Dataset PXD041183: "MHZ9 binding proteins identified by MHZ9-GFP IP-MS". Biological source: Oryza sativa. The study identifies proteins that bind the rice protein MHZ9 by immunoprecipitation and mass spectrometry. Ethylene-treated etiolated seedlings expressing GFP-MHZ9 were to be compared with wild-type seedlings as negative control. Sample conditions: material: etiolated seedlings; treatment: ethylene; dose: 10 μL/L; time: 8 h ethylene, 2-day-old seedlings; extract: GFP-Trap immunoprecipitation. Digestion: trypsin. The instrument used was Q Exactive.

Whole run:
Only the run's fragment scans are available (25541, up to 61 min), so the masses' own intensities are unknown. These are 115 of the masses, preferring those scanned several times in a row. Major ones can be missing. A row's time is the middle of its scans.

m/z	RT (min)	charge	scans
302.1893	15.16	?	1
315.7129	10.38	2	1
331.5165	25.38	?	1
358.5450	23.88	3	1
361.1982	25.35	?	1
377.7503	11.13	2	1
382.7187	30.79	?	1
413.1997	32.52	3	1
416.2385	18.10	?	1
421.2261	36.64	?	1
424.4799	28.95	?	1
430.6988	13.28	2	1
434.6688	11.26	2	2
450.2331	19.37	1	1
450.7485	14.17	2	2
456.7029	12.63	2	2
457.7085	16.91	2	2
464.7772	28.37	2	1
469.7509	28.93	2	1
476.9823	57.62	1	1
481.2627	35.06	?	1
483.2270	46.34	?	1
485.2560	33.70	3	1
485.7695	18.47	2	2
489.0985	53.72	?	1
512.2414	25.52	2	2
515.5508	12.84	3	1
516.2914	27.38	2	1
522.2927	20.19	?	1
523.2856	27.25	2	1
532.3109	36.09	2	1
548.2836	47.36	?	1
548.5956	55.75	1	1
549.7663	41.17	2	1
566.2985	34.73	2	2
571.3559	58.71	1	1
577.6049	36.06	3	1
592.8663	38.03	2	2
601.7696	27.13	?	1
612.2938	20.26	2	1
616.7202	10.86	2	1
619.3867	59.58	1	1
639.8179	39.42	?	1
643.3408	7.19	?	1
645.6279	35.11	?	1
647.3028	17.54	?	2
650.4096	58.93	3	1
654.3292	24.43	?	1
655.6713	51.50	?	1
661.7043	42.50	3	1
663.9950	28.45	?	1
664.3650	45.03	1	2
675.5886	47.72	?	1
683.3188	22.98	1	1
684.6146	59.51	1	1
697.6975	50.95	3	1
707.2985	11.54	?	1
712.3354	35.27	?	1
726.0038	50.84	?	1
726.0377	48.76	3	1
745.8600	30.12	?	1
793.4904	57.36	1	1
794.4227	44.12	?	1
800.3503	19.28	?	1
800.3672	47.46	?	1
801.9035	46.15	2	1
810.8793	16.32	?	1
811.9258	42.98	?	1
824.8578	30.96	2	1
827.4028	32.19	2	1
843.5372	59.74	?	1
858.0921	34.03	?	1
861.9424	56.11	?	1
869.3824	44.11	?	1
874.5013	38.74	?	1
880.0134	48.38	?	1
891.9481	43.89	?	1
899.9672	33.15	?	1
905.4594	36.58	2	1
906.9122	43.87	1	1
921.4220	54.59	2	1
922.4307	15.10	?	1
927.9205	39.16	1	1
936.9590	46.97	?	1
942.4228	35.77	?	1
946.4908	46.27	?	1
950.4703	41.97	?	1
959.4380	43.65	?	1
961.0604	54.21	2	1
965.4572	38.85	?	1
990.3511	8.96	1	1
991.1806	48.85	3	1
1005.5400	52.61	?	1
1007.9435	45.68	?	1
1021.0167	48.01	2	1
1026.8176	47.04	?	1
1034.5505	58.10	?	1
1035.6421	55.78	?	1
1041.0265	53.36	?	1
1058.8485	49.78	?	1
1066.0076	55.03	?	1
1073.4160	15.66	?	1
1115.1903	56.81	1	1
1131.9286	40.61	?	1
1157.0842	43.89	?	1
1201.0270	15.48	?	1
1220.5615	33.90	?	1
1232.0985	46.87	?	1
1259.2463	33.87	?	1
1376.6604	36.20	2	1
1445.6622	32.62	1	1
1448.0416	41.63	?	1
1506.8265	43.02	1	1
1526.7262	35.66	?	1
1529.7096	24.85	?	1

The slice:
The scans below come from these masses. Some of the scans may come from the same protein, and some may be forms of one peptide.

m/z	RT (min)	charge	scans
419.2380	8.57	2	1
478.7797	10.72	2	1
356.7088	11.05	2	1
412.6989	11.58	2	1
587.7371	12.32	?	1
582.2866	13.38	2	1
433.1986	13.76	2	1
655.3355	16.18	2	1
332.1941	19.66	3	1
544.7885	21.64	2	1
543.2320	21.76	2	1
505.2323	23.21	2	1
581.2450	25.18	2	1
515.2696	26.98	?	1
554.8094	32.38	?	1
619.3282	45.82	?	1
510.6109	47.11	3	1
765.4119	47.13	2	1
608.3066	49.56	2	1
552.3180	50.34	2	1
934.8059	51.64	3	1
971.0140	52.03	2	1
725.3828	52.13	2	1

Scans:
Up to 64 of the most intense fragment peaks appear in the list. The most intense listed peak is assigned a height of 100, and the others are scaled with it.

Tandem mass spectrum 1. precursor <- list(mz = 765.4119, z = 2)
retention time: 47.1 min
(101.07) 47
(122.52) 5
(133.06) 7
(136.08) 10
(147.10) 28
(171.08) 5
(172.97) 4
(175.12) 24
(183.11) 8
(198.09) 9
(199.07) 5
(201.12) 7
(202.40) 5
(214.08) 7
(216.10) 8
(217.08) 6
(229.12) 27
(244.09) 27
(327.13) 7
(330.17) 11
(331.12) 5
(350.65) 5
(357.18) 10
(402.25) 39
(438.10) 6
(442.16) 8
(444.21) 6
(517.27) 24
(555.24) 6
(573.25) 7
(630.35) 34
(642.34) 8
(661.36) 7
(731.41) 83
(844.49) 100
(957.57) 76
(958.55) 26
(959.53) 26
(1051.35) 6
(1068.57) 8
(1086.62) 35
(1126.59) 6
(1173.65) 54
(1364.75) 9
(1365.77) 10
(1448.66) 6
Labelled peaks: 175.12 y1 +R, 402.25 y3 +NI, 517.27 y4 +D, 630.35 y5 +L, 731.41 y6 +T, 844.49 y7 +L, 957.57 y8 +I, 1086.62 y9 +E, 1173.65 y10 +S, 229.12 b2 +ID, 357.18 b3 +Q, 444.21 b4 +S, 573.25 b5 +E, 642.34 y11-H2O++, 555.24 b5-H2O, 201.12 a2, 198.09 internal QS-H2O, 199.07 internal SE-H2O, 216.10 internal QS, 217.08 internal SE, 244.09 internal DQ, 330.17 internal SEI, 331.12 internal DQS, 101.07 immonium Q
What it could be:
- IDQSEILTLDNIR, 0.99
Source protein: Chorismate mutase (Os01g0764400, Q5JN19)

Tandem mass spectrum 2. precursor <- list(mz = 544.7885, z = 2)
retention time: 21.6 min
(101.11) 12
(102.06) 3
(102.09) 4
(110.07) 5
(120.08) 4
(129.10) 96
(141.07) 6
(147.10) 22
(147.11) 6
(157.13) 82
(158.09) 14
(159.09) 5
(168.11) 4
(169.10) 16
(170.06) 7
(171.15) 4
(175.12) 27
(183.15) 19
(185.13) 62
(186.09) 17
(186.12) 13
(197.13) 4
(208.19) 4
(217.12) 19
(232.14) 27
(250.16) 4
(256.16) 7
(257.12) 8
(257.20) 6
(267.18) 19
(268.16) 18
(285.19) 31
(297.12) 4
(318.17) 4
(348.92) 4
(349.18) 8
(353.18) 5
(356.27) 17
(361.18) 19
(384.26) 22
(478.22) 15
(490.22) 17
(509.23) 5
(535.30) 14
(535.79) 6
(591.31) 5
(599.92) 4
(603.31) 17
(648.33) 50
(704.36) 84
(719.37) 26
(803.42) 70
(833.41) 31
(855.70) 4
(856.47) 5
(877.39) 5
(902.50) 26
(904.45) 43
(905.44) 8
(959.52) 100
Labelled peaks: 175.12 y1 +R, 349.18 y3 +SS, 478.22 y4 +E, 591.31 y5 +L, 648.33 y6 +G, 719.37 y7 +A, 833.41 y8 +N, 904.45 y9 +A, 185.13 b2 +AL, 256.16 b3 +A, 158.09 y1-NH3, 353.18 b4-NH3, 157.13 a2, 257.12 internal ANA, 102.06 immonium E
What it could be:
- ALANAGLESSR, 0.99
Source protein: Os09g0252100 protein (Os09g0252100, Q0J366)
Another precursor seems to contribute: KGVVTLEEGR, 2+, precursor 544.31. Ions: 186.12 b2, 232.14 y2, 285.19 b3, 361.18 y3, 384.26 b4, 490.22 y4, 603.31 y5, 704.36 y6, 803.42 y7, 902.50 y8, 959.52 y9

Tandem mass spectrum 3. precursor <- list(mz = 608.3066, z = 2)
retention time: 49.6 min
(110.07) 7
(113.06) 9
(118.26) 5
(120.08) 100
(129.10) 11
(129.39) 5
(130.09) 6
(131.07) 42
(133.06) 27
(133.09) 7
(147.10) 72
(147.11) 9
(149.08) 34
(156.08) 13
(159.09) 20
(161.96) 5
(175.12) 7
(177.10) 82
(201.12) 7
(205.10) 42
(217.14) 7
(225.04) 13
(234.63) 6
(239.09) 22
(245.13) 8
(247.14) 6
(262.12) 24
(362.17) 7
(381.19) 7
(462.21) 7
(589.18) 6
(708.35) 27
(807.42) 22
Labelled peaks: 147.11 y1 +K, 462.21 y4 +DAE, 708.35 y6 +VF, 807.42 y7 +V, 205.10 b2 +GF, 262.12 b3 +G, 129.10 y1-H2O, 130.09 y1-NH3, 177.10 a2, 247.14 internal FV, 120.08 immonium F
What it could be:
- GFGFVVFDAEK, 0.99
Source protein: RRM domain-containing protein (OsJ_07373, B9F0V6)

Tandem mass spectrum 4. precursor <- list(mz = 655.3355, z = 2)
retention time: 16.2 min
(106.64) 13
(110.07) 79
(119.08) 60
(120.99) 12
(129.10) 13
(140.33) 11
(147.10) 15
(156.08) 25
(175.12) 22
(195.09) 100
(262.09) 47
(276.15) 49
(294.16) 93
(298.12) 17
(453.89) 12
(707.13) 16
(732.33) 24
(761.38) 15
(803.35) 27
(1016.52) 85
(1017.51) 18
Labelled peaks: 175.12 y1 +R, 761.38 y8, 1016.52 y11 +PSA, 195.09 b2 +HG, 294.16 b3 +V, 276.15 b3-H2O, 110.07 immonium H
What it could be:
- HGVPSAVGSANASR, 0.75
Source protein: Exocyst complex component 5 (SEC10, Q2QV94), if the peptide is right

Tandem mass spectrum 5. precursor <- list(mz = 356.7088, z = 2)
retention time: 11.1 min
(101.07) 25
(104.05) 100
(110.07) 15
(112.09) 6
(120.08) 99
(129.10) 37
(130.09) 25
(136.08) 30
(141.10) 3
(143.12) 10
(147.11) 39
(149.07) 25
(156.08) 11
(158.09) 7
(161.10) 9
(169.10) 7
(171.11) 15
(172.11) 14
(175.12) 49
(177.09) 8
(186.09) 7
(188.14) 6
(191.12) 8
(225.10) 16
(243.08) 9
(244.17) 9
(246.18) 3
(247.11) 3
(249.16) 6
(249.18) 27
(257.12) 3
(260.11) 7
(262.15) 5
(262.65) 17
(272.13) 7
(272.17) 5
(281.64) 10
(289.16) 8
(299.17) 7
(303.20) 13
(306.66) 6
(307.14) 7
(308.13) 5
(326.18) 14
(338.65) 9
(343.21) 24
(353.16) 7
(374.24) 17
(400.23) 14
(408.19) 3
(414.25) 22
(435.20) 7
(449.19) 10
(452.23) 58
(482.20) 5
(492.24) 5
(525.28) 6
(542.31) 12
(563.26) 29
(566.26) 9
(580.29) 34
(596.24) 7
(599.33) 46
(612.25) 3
Labelled peaks: 175.12 y1 +R, 343.21 y3 +PA, 414.25 y4 +A, 542.31 y6 +AG, 599.33 y7 +G, 171.11 b2 +LG, 299.17 b4 +AG, 158.09 y1-NH3, 326.18 y3-NH3, 525.28 y6-NH3, 143.12 a2, 112.09 immonium R-NH3
What it could be:
- LGAGAPAR, 0.45
- LGQAPAR, 0.25
More than one sequence is compatible with the scan.

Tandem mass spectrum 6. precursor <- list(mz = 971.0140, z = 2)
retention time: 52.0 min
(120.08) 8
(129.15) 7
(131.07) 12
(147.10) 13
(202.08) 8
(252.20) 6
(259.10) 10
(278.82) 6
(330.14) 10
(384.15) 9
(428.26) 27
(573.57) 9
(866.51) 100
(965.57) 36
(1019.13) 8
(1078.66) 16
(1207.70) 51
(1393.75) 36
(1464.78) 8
Labelled peaks: 428.26 y4, 866.51 y8, 965.57 y9 +V, 1078.66 y10 +I, 1207.70 y11 +E, 202.08 b2 +NS, 259.10 b3 +G, 330.14 b4 +A, 120.08 immonium F
What it could be:
- NSGAFAWEIVPIEVPVGR, 0.90
Source protein: Os09g0252100 protein (Os09g0252100, Q0J366)

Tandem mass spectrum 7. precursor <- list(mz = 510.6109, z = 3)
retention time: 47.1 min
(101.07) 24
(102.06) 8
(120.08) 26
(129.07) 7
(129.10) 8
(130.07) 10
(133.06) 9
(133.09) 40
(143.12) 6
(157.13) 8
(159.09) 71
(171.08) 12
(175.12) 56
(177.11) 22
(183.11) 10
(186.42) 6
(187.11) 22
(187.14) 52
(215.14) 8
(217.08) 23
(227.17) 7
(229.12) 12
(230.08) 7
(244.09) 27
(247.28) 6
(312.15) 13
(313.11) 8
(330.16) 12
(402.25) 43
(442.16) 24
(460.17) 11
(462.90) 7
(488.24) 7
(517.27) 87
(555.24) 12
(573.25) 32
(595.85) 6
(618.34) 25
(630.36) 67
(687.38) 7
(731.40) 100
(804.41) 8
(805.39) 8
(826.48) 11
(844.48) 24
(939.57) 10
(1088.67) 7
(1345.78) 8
Same neutral mass as scan 1, at another charge and at about the same time. The peaks in common include that scan's b2, b5, y1, y3, y4, y5, y6 and y7.
Labelled peaks: 175.12 y1 +R, 402.25 y3 +NI, 517.27 y4 +D, 630.36 y5 +L, 731.40 y6 +T, 844.48 y7 +L, 229.12 b2 +ID, 573.25 b5 +QSE, 826.48 y7-H2O, 939.57 y8-H2O, 555.24 b5-H2O, 187.14 internal LT-CO, 215.14 internal LT, 217.08 internal SE, 227.17 internal IL, 230.08 internal DN, 244.09 internal DQ, 312.15 internal SEI-H2O, 330.16 internal SEI, 460.17 internal DQSE, 101.07 immonium Q, 102.06 immonium E
What it could be:
- IDQSEILTLDNIR, 0.99
Source protein: Chorismate mutase (Os01g0764400, Q5JN19)

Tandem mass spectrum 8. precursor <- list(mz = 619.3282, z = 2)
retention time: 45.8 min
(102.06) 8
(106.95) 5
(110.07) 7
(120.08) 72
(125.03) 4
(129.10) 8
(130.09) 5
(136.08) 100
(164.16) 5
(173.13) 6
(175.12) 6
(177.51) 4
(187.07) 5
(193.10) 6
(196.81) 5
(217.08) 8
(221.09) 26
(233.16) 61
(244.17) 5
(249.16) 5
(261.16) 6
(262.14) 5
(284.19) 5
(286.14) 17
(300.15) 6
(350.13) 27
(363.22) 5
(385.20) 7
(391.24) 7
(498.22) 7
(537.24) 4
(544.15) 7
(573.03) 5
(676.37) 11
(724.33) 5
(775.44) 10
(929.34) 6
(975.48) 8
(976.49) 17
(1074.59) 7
Labelled peaks: 391.24 y3 +IMK, 676.37 y6 +DAV, 775.44 y7 +V, 1074.59 y10 +GEI, 221.09 b2 +YG, 350.13 b3 +E, 129.10 y1-H2O, 130.09 y1-NH3, 193.10 a2, 284.19 internal AVI, 286.14 internal VDA, 300.15 internal GEI, 385.20 internal VDAV, 102.06 immonium E, 136.08 immonium Y
What it could be:
- YGEIVDAVIMK, 0.99
Source protein: RRM domain-containing protein (OsJ_07373, B9F0V6)

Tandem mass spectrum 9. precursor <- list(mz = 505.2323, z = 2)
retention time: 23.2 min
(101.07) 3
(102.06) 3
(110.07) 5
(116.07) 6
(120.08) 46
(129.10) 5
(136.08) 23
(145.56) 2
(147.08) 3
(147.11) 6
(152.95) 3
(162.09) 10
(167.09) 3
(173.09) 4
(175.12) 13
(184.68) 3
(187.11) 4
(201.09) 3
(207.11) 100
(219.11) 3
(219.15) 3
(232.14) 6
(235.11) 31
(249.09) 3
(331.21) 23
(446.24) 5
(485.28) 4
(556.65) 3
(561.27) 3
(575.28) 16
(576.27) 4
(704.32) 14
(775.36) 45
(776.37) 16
Labelled peaks: 175.12 y1 +R, 232.14 y2 +G, 331.21 y3 +V, 446.24 y4 +D, 575.28 y5 +E, 704.32 y6 +E, 775.36 y7 +A, 235.11 b2 +SF, 207.11 a2, 173.09 internal AE-CO, 201.09 internal AE, 219.11 internal FA, 102.06 immonium E, 120.08 immonium F
What it could be:
- SFAEEDVGR, 0.99
Source protein: Exocyst complex component 5 (SEC10, Q2QV94)

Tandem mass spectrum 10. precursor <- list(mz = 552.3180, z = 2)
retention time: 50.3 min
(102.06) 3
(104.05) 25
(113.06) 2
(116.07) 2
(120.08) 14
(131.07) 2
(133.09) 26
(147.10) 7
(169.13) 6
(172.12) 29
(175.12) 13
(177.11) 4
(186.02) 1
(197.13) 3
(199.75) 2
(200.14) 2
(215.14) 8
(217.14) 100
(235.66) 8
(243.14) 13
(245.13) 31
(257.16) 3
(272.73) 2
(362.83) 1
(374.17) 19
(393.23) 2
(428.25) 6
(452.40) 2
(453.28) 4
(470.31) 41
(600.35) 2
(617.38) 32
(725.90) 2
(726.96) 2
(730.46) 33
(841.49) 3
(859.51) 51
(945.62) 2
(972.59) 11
Labelled peaks: 175.12 y1 +R, 470.31 y4 +PVV, 235.66 y4++, 617.38 y5 +F, 730.46 y6 +L, 859.51 y7 +E, 972.59 y8 +L, 245.13 b2 +ML, 374.17 b3 +E, 257.16 y2-NH3, 453.28 y4-NH3, 600.35 y5-NH3, 841.49 y7-H2O, 217.14 a2, 169.13 internal PV-CO, 197.13 internal PV, 215.14 internal LE-CO, 243.14 internal LE, 102.06 immonium E, 104.05 immonium M, 120.08 immonium F
What it could be:
- MLELFPVVR, 0.99
Source protein: Uncharacterized protein (OJ1003_C06.101, Q69WG4)

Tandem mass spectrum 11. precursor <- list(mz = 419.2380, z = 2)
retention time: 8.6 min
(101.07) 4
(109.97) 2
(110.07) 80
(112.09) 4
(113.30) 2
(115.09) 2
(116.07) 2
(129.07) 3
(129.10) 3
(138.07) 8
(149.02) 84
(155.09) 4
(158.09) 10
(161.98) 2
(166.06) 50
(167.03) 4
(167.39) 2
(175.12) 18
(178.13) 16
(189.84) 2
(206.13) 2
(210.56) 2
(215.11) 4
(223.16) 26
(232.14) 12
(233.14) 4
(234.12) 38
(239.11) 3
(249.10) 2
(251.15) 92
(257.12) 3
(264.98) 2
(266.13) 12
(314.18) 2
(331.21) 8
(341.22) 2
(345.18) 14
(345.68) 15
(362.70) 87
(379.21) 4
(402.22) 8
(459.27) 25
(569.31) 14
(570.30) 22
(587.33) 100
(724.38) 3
Labelled peaks: 175.12 y1 +R, 232.14 y2 +G, 331.21 y3 +V, 459.27 y4 +Q, 587.33 y5 +Q, 724.38 y6 +H, 362.70 y6++, 251.15 b2 +LH, 379.21 b3 +Q, 158.09 y1-NH3, 215.11 y2-NH3, 314.18 y3-NH3, 570.30 y5-NH3, 233.14 b2-H2O, 223.16 a2, 257.12 internal QQ, 266.13 internal HQ, 101.07 immonium Q, 110.07 immonium H, 112.09 immonium R-NH3
What it could be:
- LHQQVGR, 0.99
Source protein: Chorismate mutase (Os01g0764400, Q5JN19)

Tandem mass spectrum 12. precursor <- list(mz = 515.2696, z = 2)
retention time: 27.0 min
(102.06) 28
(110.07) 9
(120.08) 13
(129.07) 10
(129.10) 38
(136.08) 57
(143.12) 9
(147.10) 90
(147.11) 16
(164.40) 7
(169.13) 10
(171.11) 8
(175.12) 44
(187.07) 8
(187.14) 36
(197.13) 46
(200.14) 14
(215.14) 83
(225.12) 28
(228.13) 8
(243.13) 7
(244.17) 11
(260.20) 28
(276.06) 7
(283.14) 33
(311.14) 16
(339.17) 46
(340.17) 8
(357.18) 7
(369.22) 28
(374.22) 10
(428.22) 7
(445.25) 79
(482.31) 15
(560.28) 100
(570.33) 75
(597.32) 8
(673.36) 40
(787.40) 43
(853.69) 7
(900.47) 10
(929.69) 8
Labelled peaks: 175.12 y1 +R, 374.22 y3 +AQ, 445.25 y4 +A, 560.28 y5 +D, 673.36 y6 +L, 787.40 y7 +N, 900.47 y8 +L, 243.13 b2 +EL, 357.18 b3 +N, 428.22 y4-NH3, 225.12 b2-H2O, 339.17 b3-H2O, 102.06 a1, 215.14 a2, 187.07 internal DA, 200.14 internal LN-CO, 228.13 internal LN
What it could be:
- ELNLDAAQR, 0.99
Source protein: Uncharacterized protein (OJ1003_C06.101, Q69WG4)

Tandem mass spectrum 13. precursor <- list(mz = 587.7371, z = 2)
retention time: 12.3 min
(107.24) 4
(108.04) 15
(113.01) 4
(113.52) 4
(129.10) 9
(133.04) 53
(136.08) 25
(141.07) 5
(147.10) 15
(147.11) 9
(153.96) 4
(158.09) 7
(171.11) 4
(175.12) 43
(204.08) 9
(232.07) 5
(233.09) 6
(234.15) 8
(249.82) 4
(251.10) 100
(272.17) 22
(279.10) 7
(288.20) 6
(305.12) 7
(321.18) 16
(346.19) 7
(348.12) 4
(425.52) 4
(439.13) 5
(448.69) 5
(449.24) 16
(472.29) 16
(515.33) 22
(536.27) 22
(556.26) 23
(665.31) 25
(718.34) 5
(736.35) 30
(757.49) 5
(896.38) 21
Labelled peaks: 147.11 y1 +K, 234.15 y2 +S, 321.18 y3 +S, 449.24 y5 +GA, 536.27 y6 +S, 665.31 y7 +E, 736.35 y8 +A, 896.38 y9 +C[Carbamidomethyl], 448.69 y9++, 279.10 b2 +DY, 439.13 b3 +C[Carbamidomethyl], 129.10 y1-H2O, 718.34 y8-H2O, 251.10 a2, 204.08 internal C[Carbamidomethyl]A-CO, 232.07 internal C[Carbamidomethyl]A, 133.04 immonium C(cam), 136.08 immonium Y
What it could be:
- DYC[Carbamidomethyl]AESGASSK, 0.99
Source protein: Uncharacterized protein (OJ1003_C06.101, Q69WG4)

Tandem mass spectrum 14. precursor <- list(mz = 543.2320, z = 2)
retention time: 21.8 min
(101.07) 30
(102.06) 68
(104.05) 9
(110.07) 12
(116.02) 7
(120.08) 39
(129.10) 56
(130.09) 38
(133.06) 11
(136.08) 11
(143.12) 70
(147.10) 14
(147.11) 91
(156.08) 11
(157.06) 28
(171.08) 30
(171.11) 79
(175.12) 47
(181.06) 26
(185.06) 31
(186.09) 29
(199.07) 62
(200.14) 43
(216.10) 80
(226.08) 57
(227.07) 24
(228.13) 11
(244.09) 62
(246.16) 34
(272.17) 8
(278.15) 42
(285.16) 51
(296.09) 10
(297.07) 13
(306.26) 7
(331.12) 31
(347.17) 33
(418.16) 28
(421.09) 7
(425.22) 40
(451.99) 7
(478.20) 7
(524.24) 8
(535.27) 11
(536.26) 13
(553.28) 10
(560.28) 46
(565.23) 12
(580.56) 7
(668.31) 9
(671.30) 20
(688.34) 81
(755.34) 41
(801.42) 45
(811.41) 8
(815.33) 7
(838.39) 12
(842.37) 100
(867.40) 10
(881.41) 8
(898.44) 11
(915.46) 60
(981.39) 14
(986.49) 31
Labelled peaks: 147.11 y1 +K, 278.15 y2 +M, 425.22 y3 +F, 553.28 y4 +Q, 668.31 y5 +D, 755.34 y6 +S, 842.37 y7 +S, 244.09 b2 +NE, 331.12 b3 +S, 418.16 b4 +S, 129.10 y1-H2O, 130.09 y1-NH3, 535.27 y4-H2O, 536.26 y4-NH3, 226.08 b2-H2O, 227.07 b2-NH3, 216.10 a2, 101.07 immonium Q, 102.06 immonium E, 104.05 immonium M, 120.08 immonium F
What it could be:
- NESSDQFMK, 0.99
Source protein: Uncharacterized protein (OJ1003_C06.101, Q69WG4)

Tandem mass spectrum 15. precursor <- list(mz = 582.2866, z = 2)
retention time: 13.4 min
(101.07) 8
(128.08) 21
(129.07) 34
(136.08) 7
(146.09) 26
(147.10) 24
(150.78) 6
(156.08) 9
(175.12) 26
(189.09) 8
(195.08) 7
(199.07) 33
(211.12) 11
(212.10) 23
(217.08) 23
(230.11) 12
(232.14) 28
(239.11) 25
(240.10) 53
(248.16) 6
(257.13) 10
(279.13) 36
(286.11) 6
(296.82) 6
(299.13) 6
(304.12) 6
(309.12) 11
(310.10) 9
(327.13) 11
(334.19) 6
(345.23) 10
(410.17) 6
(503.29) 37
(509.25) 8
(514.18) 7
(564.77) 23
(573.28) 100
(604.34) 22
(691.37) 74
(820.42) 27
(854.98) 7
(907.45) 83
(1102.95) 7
Labelled peaks: 175.12 y1 +R, 232.14 y2 +G, 345.23 y3 +I, 503.29 y5 +GT, 604.34 y6 +T, 691.37 y7 +S, 820.42 y8 +E, 907.45 y9 +S, 257.13 b2 +QQ, 509.25 y10-H2O++, 239.11 b2-H2O, 240.10 b2-NH3, 327.13 b3-NH3, 101.07 a1, 573.28 parent-H2O++, 189.09 internal ST, 199.07 internal SE-H2O, 217.08 internal SE
What it could be:
- QQSESTGTIGR, 0.99
Source protein: Exocyst complex component 5 (SEC10, Q2QV94)

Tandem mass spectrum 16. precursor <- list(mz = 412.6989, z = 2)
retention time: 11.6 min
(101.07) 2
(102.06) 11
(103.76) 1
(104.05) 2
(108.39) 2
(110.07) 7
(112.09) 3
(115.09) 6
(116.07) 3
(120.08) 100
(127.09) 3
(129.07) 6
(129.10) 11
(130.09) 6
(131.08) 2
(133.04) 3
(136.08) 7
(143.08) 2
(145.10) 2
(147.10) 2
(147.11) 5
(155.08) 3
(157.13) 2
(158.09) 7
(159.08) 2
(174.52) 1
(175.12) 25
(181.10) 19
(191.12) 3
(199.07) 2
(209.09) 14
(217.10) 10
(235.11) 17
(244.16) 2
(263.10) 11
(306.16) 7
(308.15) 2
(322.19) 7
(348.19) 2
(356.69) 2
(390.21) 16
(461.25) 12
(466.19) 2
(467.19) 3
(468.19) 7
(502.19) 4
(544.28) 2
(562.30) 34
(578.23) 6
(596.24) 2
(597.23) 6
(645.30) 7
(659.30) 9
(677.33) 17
Labelled peaks: 175.12 y1 +R, 390.21 y3 +SQ, 461.25 y4 +A, 562.30 y5 +T, 677.33 y6 +D, 263.10 b2 +FD, 158.09 y1-NH3, 235.11 a2, 131.08 internal AS-CO, 159.08 internal AS, 101.07 immonium Q, 112.09 immonium R-NH3, 120.08 immonium F
What it could be:
- FDTASQR, 0.90
Source protein: Exocyst complex component 5 (SEC10, Q2QV94)

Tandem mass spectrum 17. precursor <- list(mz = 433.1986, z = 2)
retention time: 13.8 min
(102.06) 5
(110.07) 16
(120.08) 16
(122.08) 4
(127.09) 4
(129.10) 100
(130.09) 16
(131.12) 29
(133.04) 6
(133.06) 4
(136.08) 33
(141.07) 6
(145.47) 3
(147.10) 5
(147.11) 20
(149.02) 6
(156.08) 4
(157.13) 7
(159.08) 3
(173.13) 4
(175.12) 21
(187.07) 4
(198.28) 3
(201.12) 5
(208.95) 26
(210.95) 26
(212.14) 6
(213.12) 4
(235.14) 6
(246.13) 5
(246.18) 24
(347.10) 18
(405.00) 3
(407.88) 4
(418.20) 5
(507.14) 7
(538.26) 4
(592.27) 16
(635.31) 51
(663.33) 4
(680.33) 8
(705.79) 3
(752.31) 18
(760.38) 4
Labelled peaks: -
What it could be: no peptide assigned

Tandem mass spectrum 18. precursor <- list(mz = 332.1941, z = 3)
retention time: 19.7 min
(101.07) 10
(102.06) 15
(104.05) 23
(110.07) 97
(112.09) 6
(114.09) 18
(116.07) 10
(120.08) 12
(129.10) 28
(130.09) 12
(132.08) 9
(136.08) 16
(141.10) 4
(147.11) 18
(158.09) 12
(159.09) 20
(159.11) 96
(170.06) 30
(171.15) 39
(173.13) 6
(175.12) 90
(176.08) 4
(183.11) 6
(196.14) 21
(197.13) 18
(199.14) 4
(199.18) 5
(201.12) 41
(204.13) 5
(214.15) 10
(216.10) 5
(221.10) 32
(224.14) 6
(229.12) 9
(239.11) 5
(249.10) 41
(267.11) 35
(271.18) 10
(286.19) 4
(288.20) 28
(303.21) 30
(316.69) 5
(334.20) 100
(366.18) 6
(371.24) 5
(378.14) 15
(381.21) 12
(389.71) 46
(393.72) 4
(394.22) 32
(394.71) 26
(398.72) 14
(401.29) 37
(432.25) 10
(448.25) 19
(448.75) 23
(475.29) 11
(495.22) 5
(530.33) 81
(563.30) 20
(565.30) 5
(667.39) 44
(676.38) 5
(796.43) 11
Labelled peaks: 175.12 y1 +R, 288.20 y2 +I, 401.29 y3 +I, 530.33 y4 +E, 667.39 y5 +H, 334.20 y5++, 796.43 y6 +E, 398.72 y6++, 448.25 y7++ +V, 199.14 b2 +VV, 158.09 y1-NH3, 271.18 y2-NH3, 389.71 y6-H2O++, 171.15 a2, 201.12 internal VE-CO, 229.12 internal VE, 239.11 internal EH-CO, 249.10 internal EH-H2O, 267.11 internal EH, 366.18 internal VEH, 495.22 internal VEHE, 102.06 immonium E, 110.07 immonium H, 112.09 immonium R-NH3
What it could be:
- VVEHEIIR, 0.99
Source protein: RRM domain-containing protein (OsJ_07373, B9F0V6)

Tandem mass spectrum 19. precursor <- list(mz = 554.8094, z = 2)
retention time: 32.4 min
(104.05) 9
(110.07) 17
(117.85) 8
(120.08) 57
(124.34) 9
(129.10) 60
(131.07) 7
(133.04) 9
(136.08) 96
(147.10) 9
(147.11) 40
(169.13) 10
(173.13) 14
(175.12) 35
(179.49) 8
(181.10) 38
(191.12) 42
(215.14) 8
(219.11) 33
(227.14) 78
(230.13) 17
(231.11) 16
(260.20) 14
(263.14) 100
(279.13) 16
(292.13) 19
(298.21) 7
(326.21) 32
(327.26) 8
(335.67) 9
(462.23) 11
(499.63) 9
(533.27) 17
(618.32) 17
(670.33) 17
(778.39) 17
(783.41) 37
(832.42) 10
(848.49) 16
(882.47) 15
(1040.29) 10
Labelled peaks: 147.11 y1 +K, 462.23 y5, 533.27 y6 +A, 670.33 y7 +H, 335.67 y7++, 783.41 y8 +L, 882.47 y9 +V, 227.14 b2 +[Acetyl]-AL, 326.21 b3 +V, 129.10 y1-H2O, 298.21 a3, 110.07 immonium H
What it could be:
- [Acetyl]-ALVLHAGSGNK, 0.99
Source protein: Elongation factor 1-gamma 2 (Os02g0220500, Q6YW46)

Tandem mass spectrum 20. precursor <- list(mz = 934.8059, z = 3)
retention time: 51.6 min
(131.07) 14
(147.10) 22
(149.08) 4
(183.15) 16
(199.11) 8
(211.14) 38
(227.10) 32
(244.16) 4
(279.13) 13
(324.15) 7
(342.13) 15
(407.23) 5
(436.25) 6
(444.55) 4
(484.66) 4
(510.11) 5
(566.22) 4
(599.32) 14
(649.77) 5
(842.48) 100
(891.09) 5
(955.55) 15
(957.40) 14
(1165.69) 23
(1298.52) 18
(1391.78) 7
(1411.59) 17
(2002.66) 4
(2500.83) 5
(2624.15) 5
Labelled peaks: 244.16 y2 +PK, 407.23 y3 +Y, 842.48 y7, 955.55 y8 +L, 1165.69 y10 +PL, 1391.78 y12 +PE, 566.22 b5, 957.40 b8 +PFF, 1298.52 b11 +PED, 649.77 b11++, 1411.59 b12 +L, 183.15 internal LP-CO, 199.11 internal PE-CO, 211.14 internal LP, 227.10 internal PE, 324.15 internal PEP, 342.13 internal PDE, 436.25 internal PPLQ, 599.32 internal PPLQY
What it could be:
- SPDEHPFFPEDLPEPLLPPLQYPK, 0.90
Source protein: Chorismate mutase (Os01g0764400, Q5JN19)

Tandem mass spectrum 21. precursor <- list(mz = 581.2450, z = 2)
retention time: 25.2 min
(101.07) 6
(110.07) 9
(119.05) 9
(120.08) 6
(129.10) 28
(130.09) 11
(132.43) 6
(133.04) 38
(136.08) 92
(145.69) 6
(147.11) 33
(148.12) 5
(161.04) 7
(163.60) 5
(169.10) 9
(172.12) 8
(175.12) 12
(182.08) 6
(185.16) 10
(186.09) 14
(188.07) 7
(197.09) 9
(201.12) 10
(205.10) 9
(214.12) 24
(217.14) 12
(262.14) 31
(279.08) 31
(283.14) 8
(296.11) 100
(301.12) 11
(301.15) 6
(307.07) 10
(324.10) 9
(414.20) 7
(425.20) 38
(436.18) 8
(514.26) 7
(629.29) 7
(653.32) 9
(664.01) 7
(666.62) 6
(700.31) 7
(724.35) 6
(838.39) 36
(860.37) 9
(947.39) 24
Labelled peaks: 147.11 y1 +K, 262.14 y2 +D, 425.20 y3 +Y, 653.32 y5 +DI, 724.35 y6 +A, 838.39 y7 +N, 324.10 b2 +C[Carbamidomethyl]Y, 129.10 y1-H2O, 130.09 y1-NH3, 133.04 a1, 296.11 a2, 186.09 internal NA, 301.12 internal NAD, 414.20 internal NADI, 136.08 immonium Y
What it could be:
- C[Carbamidomethyl]YNADIYDK, 0.99
Source protein: Chorismate mutase (Os01g0764400, Q5JN19)

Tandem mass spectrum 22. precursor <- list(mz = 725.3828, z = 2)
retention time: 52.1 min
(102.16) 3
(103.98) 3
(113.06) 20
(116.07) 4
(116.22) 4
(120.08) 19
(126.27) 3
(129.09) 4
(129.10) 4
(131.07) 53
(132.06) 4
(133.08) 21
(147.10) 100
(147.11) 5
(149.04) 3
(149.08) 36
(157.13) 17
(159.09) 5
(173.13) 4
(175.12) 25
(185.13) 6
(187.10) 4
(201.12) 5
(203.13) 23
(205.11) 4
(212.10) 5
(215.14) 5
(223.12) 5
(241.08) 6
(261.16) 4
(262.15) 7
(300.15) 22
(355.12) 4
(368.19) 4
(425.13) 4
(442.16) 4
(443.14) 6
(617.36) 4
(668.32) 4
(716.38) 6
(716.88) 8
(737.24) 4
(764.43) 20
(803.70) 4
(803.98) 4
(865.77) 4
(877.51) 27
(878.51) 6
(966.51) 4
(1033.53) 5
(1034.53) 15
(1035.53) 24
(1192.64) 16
Labelled peaks: 175.12 y1 +R, 617.36 y5, 764.43 y6 +F, 877.51 y7 +I, 1192.64 y10 +DSI, 1033.53 b9, 241.08 b2-NH3, 355.12 b3-H2O, 442.16 b4-H2O, 443.14 b4-NH3, 668.32 b6-H2O, 716.38 parent-H2O++, 716.88 parent-NH3++, 120.08 immonium F
What it could be:
- QEDSIIFSLLER, 0.99
Source protein: Chorismate mutase (Os01g0764400, Q5JN19)

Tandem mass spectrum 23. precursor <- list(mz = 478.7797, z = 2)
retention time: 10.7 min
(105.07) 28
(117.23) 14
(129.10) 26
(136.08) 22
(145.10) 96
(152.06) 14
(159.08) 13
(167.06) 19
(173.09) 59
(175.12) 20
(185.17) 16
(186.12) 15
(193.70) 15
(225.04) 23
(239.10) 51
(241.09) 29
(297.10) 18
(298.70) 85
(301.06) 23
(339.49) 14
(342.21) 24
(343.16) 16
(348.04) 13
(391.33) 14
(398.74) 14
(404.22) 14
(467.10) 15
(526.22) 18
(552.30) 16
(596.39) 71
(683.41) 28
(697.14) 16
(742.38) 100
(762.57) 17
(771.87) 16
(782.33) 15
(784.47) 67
Labelled peaks: 175.12 y1 +R, 596.39 y5, 298.70 y5++, 342.21 y6++ +S, 784.47 y7 +T, 173.09 b2 +TA, 343.16 b4-H2O, 145.10 a2
What it could be:
- TATSPVKPR, 0.98
Source protein: Os07g0184800 protein (Os07g0184800, Q8H4Z0)

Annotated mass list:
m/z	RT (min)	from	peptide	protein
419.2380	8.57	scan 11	LHQQVGR	Chorismate mutase (Q5JN19)
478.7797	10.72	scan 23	TATSPVKPR	Os07g0184800 protein (Q8H4Z0)
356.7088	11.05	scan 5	LGAGAPAR (only a guess)	-
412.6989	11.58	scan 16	FDTASQR	SEC10
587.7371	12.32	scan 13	DYC[Carbamidomethyl]AESGASSK	Uncharacterized protein (Q69WG4)
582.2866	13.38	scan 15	QQSESTGTIGR	SEC10
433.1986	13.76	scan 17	unlabelled	-
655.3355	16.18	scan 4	HGVPSAVGSANASR (uncertain)	SEC10, if the peptide is right
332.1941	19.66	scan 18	VVEHEIIR	RRM domain-containing protein (B9F0V6)
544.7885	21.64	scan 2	ALANAGLESSR	Os09g0252100 protein (Q0J366)
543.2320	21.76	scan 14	NESSDQFMK	Uncharacterized protein (Q69WG4)
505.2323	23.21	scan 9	SFAEEDVGR	SEC10
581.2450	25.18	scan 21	C[Carbamidomethyl]YNADIYDK	Chorismate mutase (Q5JN19)
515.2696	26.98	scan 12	ELNLDAAQR	Uncharacterized protein (Q69WG4)
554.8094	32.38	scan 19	[Acetyl]-ALVLHAGSGNK	Os02g0220500
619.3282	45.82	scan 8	YGEIVDAVIMK	RRM domain-containing protein (B9F0V6)
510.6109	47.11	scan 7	IDQSEILTLDNIR	Chorismate mutase (Q5JN19)
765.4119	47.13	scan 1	IDQSEILTLDNIR	Chorismate mutase (Q5JN19)
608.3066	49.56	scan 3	GFGFVVFDAEK	RRM domain-containing protein (B9F0V6)
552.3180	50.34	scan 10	MLELFPVVR	Uncharacterized protein (Q69WG4)
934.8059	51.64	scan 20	SPDEHPFFPEDLPEPLLPPLQYPK	Chorismate mutase (Q5JN19)
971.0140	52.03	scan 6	NSGAFAWEIVPIEVPVGR	Os09g0252100 protein (Q0J366)
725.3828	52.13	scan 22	QEDSIIFSLLER	Chorismate mutase (Q5JN19)

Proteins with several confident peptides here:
- Scans 1, 7, 11, 20, 21 and 22: 5 peptides of Chorismate mutase (Os01g0764400, Q5JN19). These scans cover residues 60-72, 78-89, 93-101, 124-130 and 133-156 of its 313 residues.
- Scans 2 and 6: 2 peptides of Os09g0252100 protein (Os09g0252100, Q0J366). These scans cover residues 230-247 and 340-350 of its 433 residues.
- Scans 3, 8 and 18: 3 peptides of RRM domain-containing protein (OsJ_07373, B9F0V6). These scans cover residues 38-48, 129-136 and 145-155 of its 459 residues.
- Scans 9, 15 and 16: 3 peptides of Exocyst complex component 5 (SEC10, Q2QV94). These scans cover residues 200-208, 246-252 and 451-461 of its 806 residues. Scan 4 may belong here too.
- Scans 10, 12, 13 and 14: 4 peptides of Uncharacterized protein (OJ1003_C06.101, Q69WG4). These scans cover residues 9-17, 20-30, 47-55 and 88-96 of its 105 residues.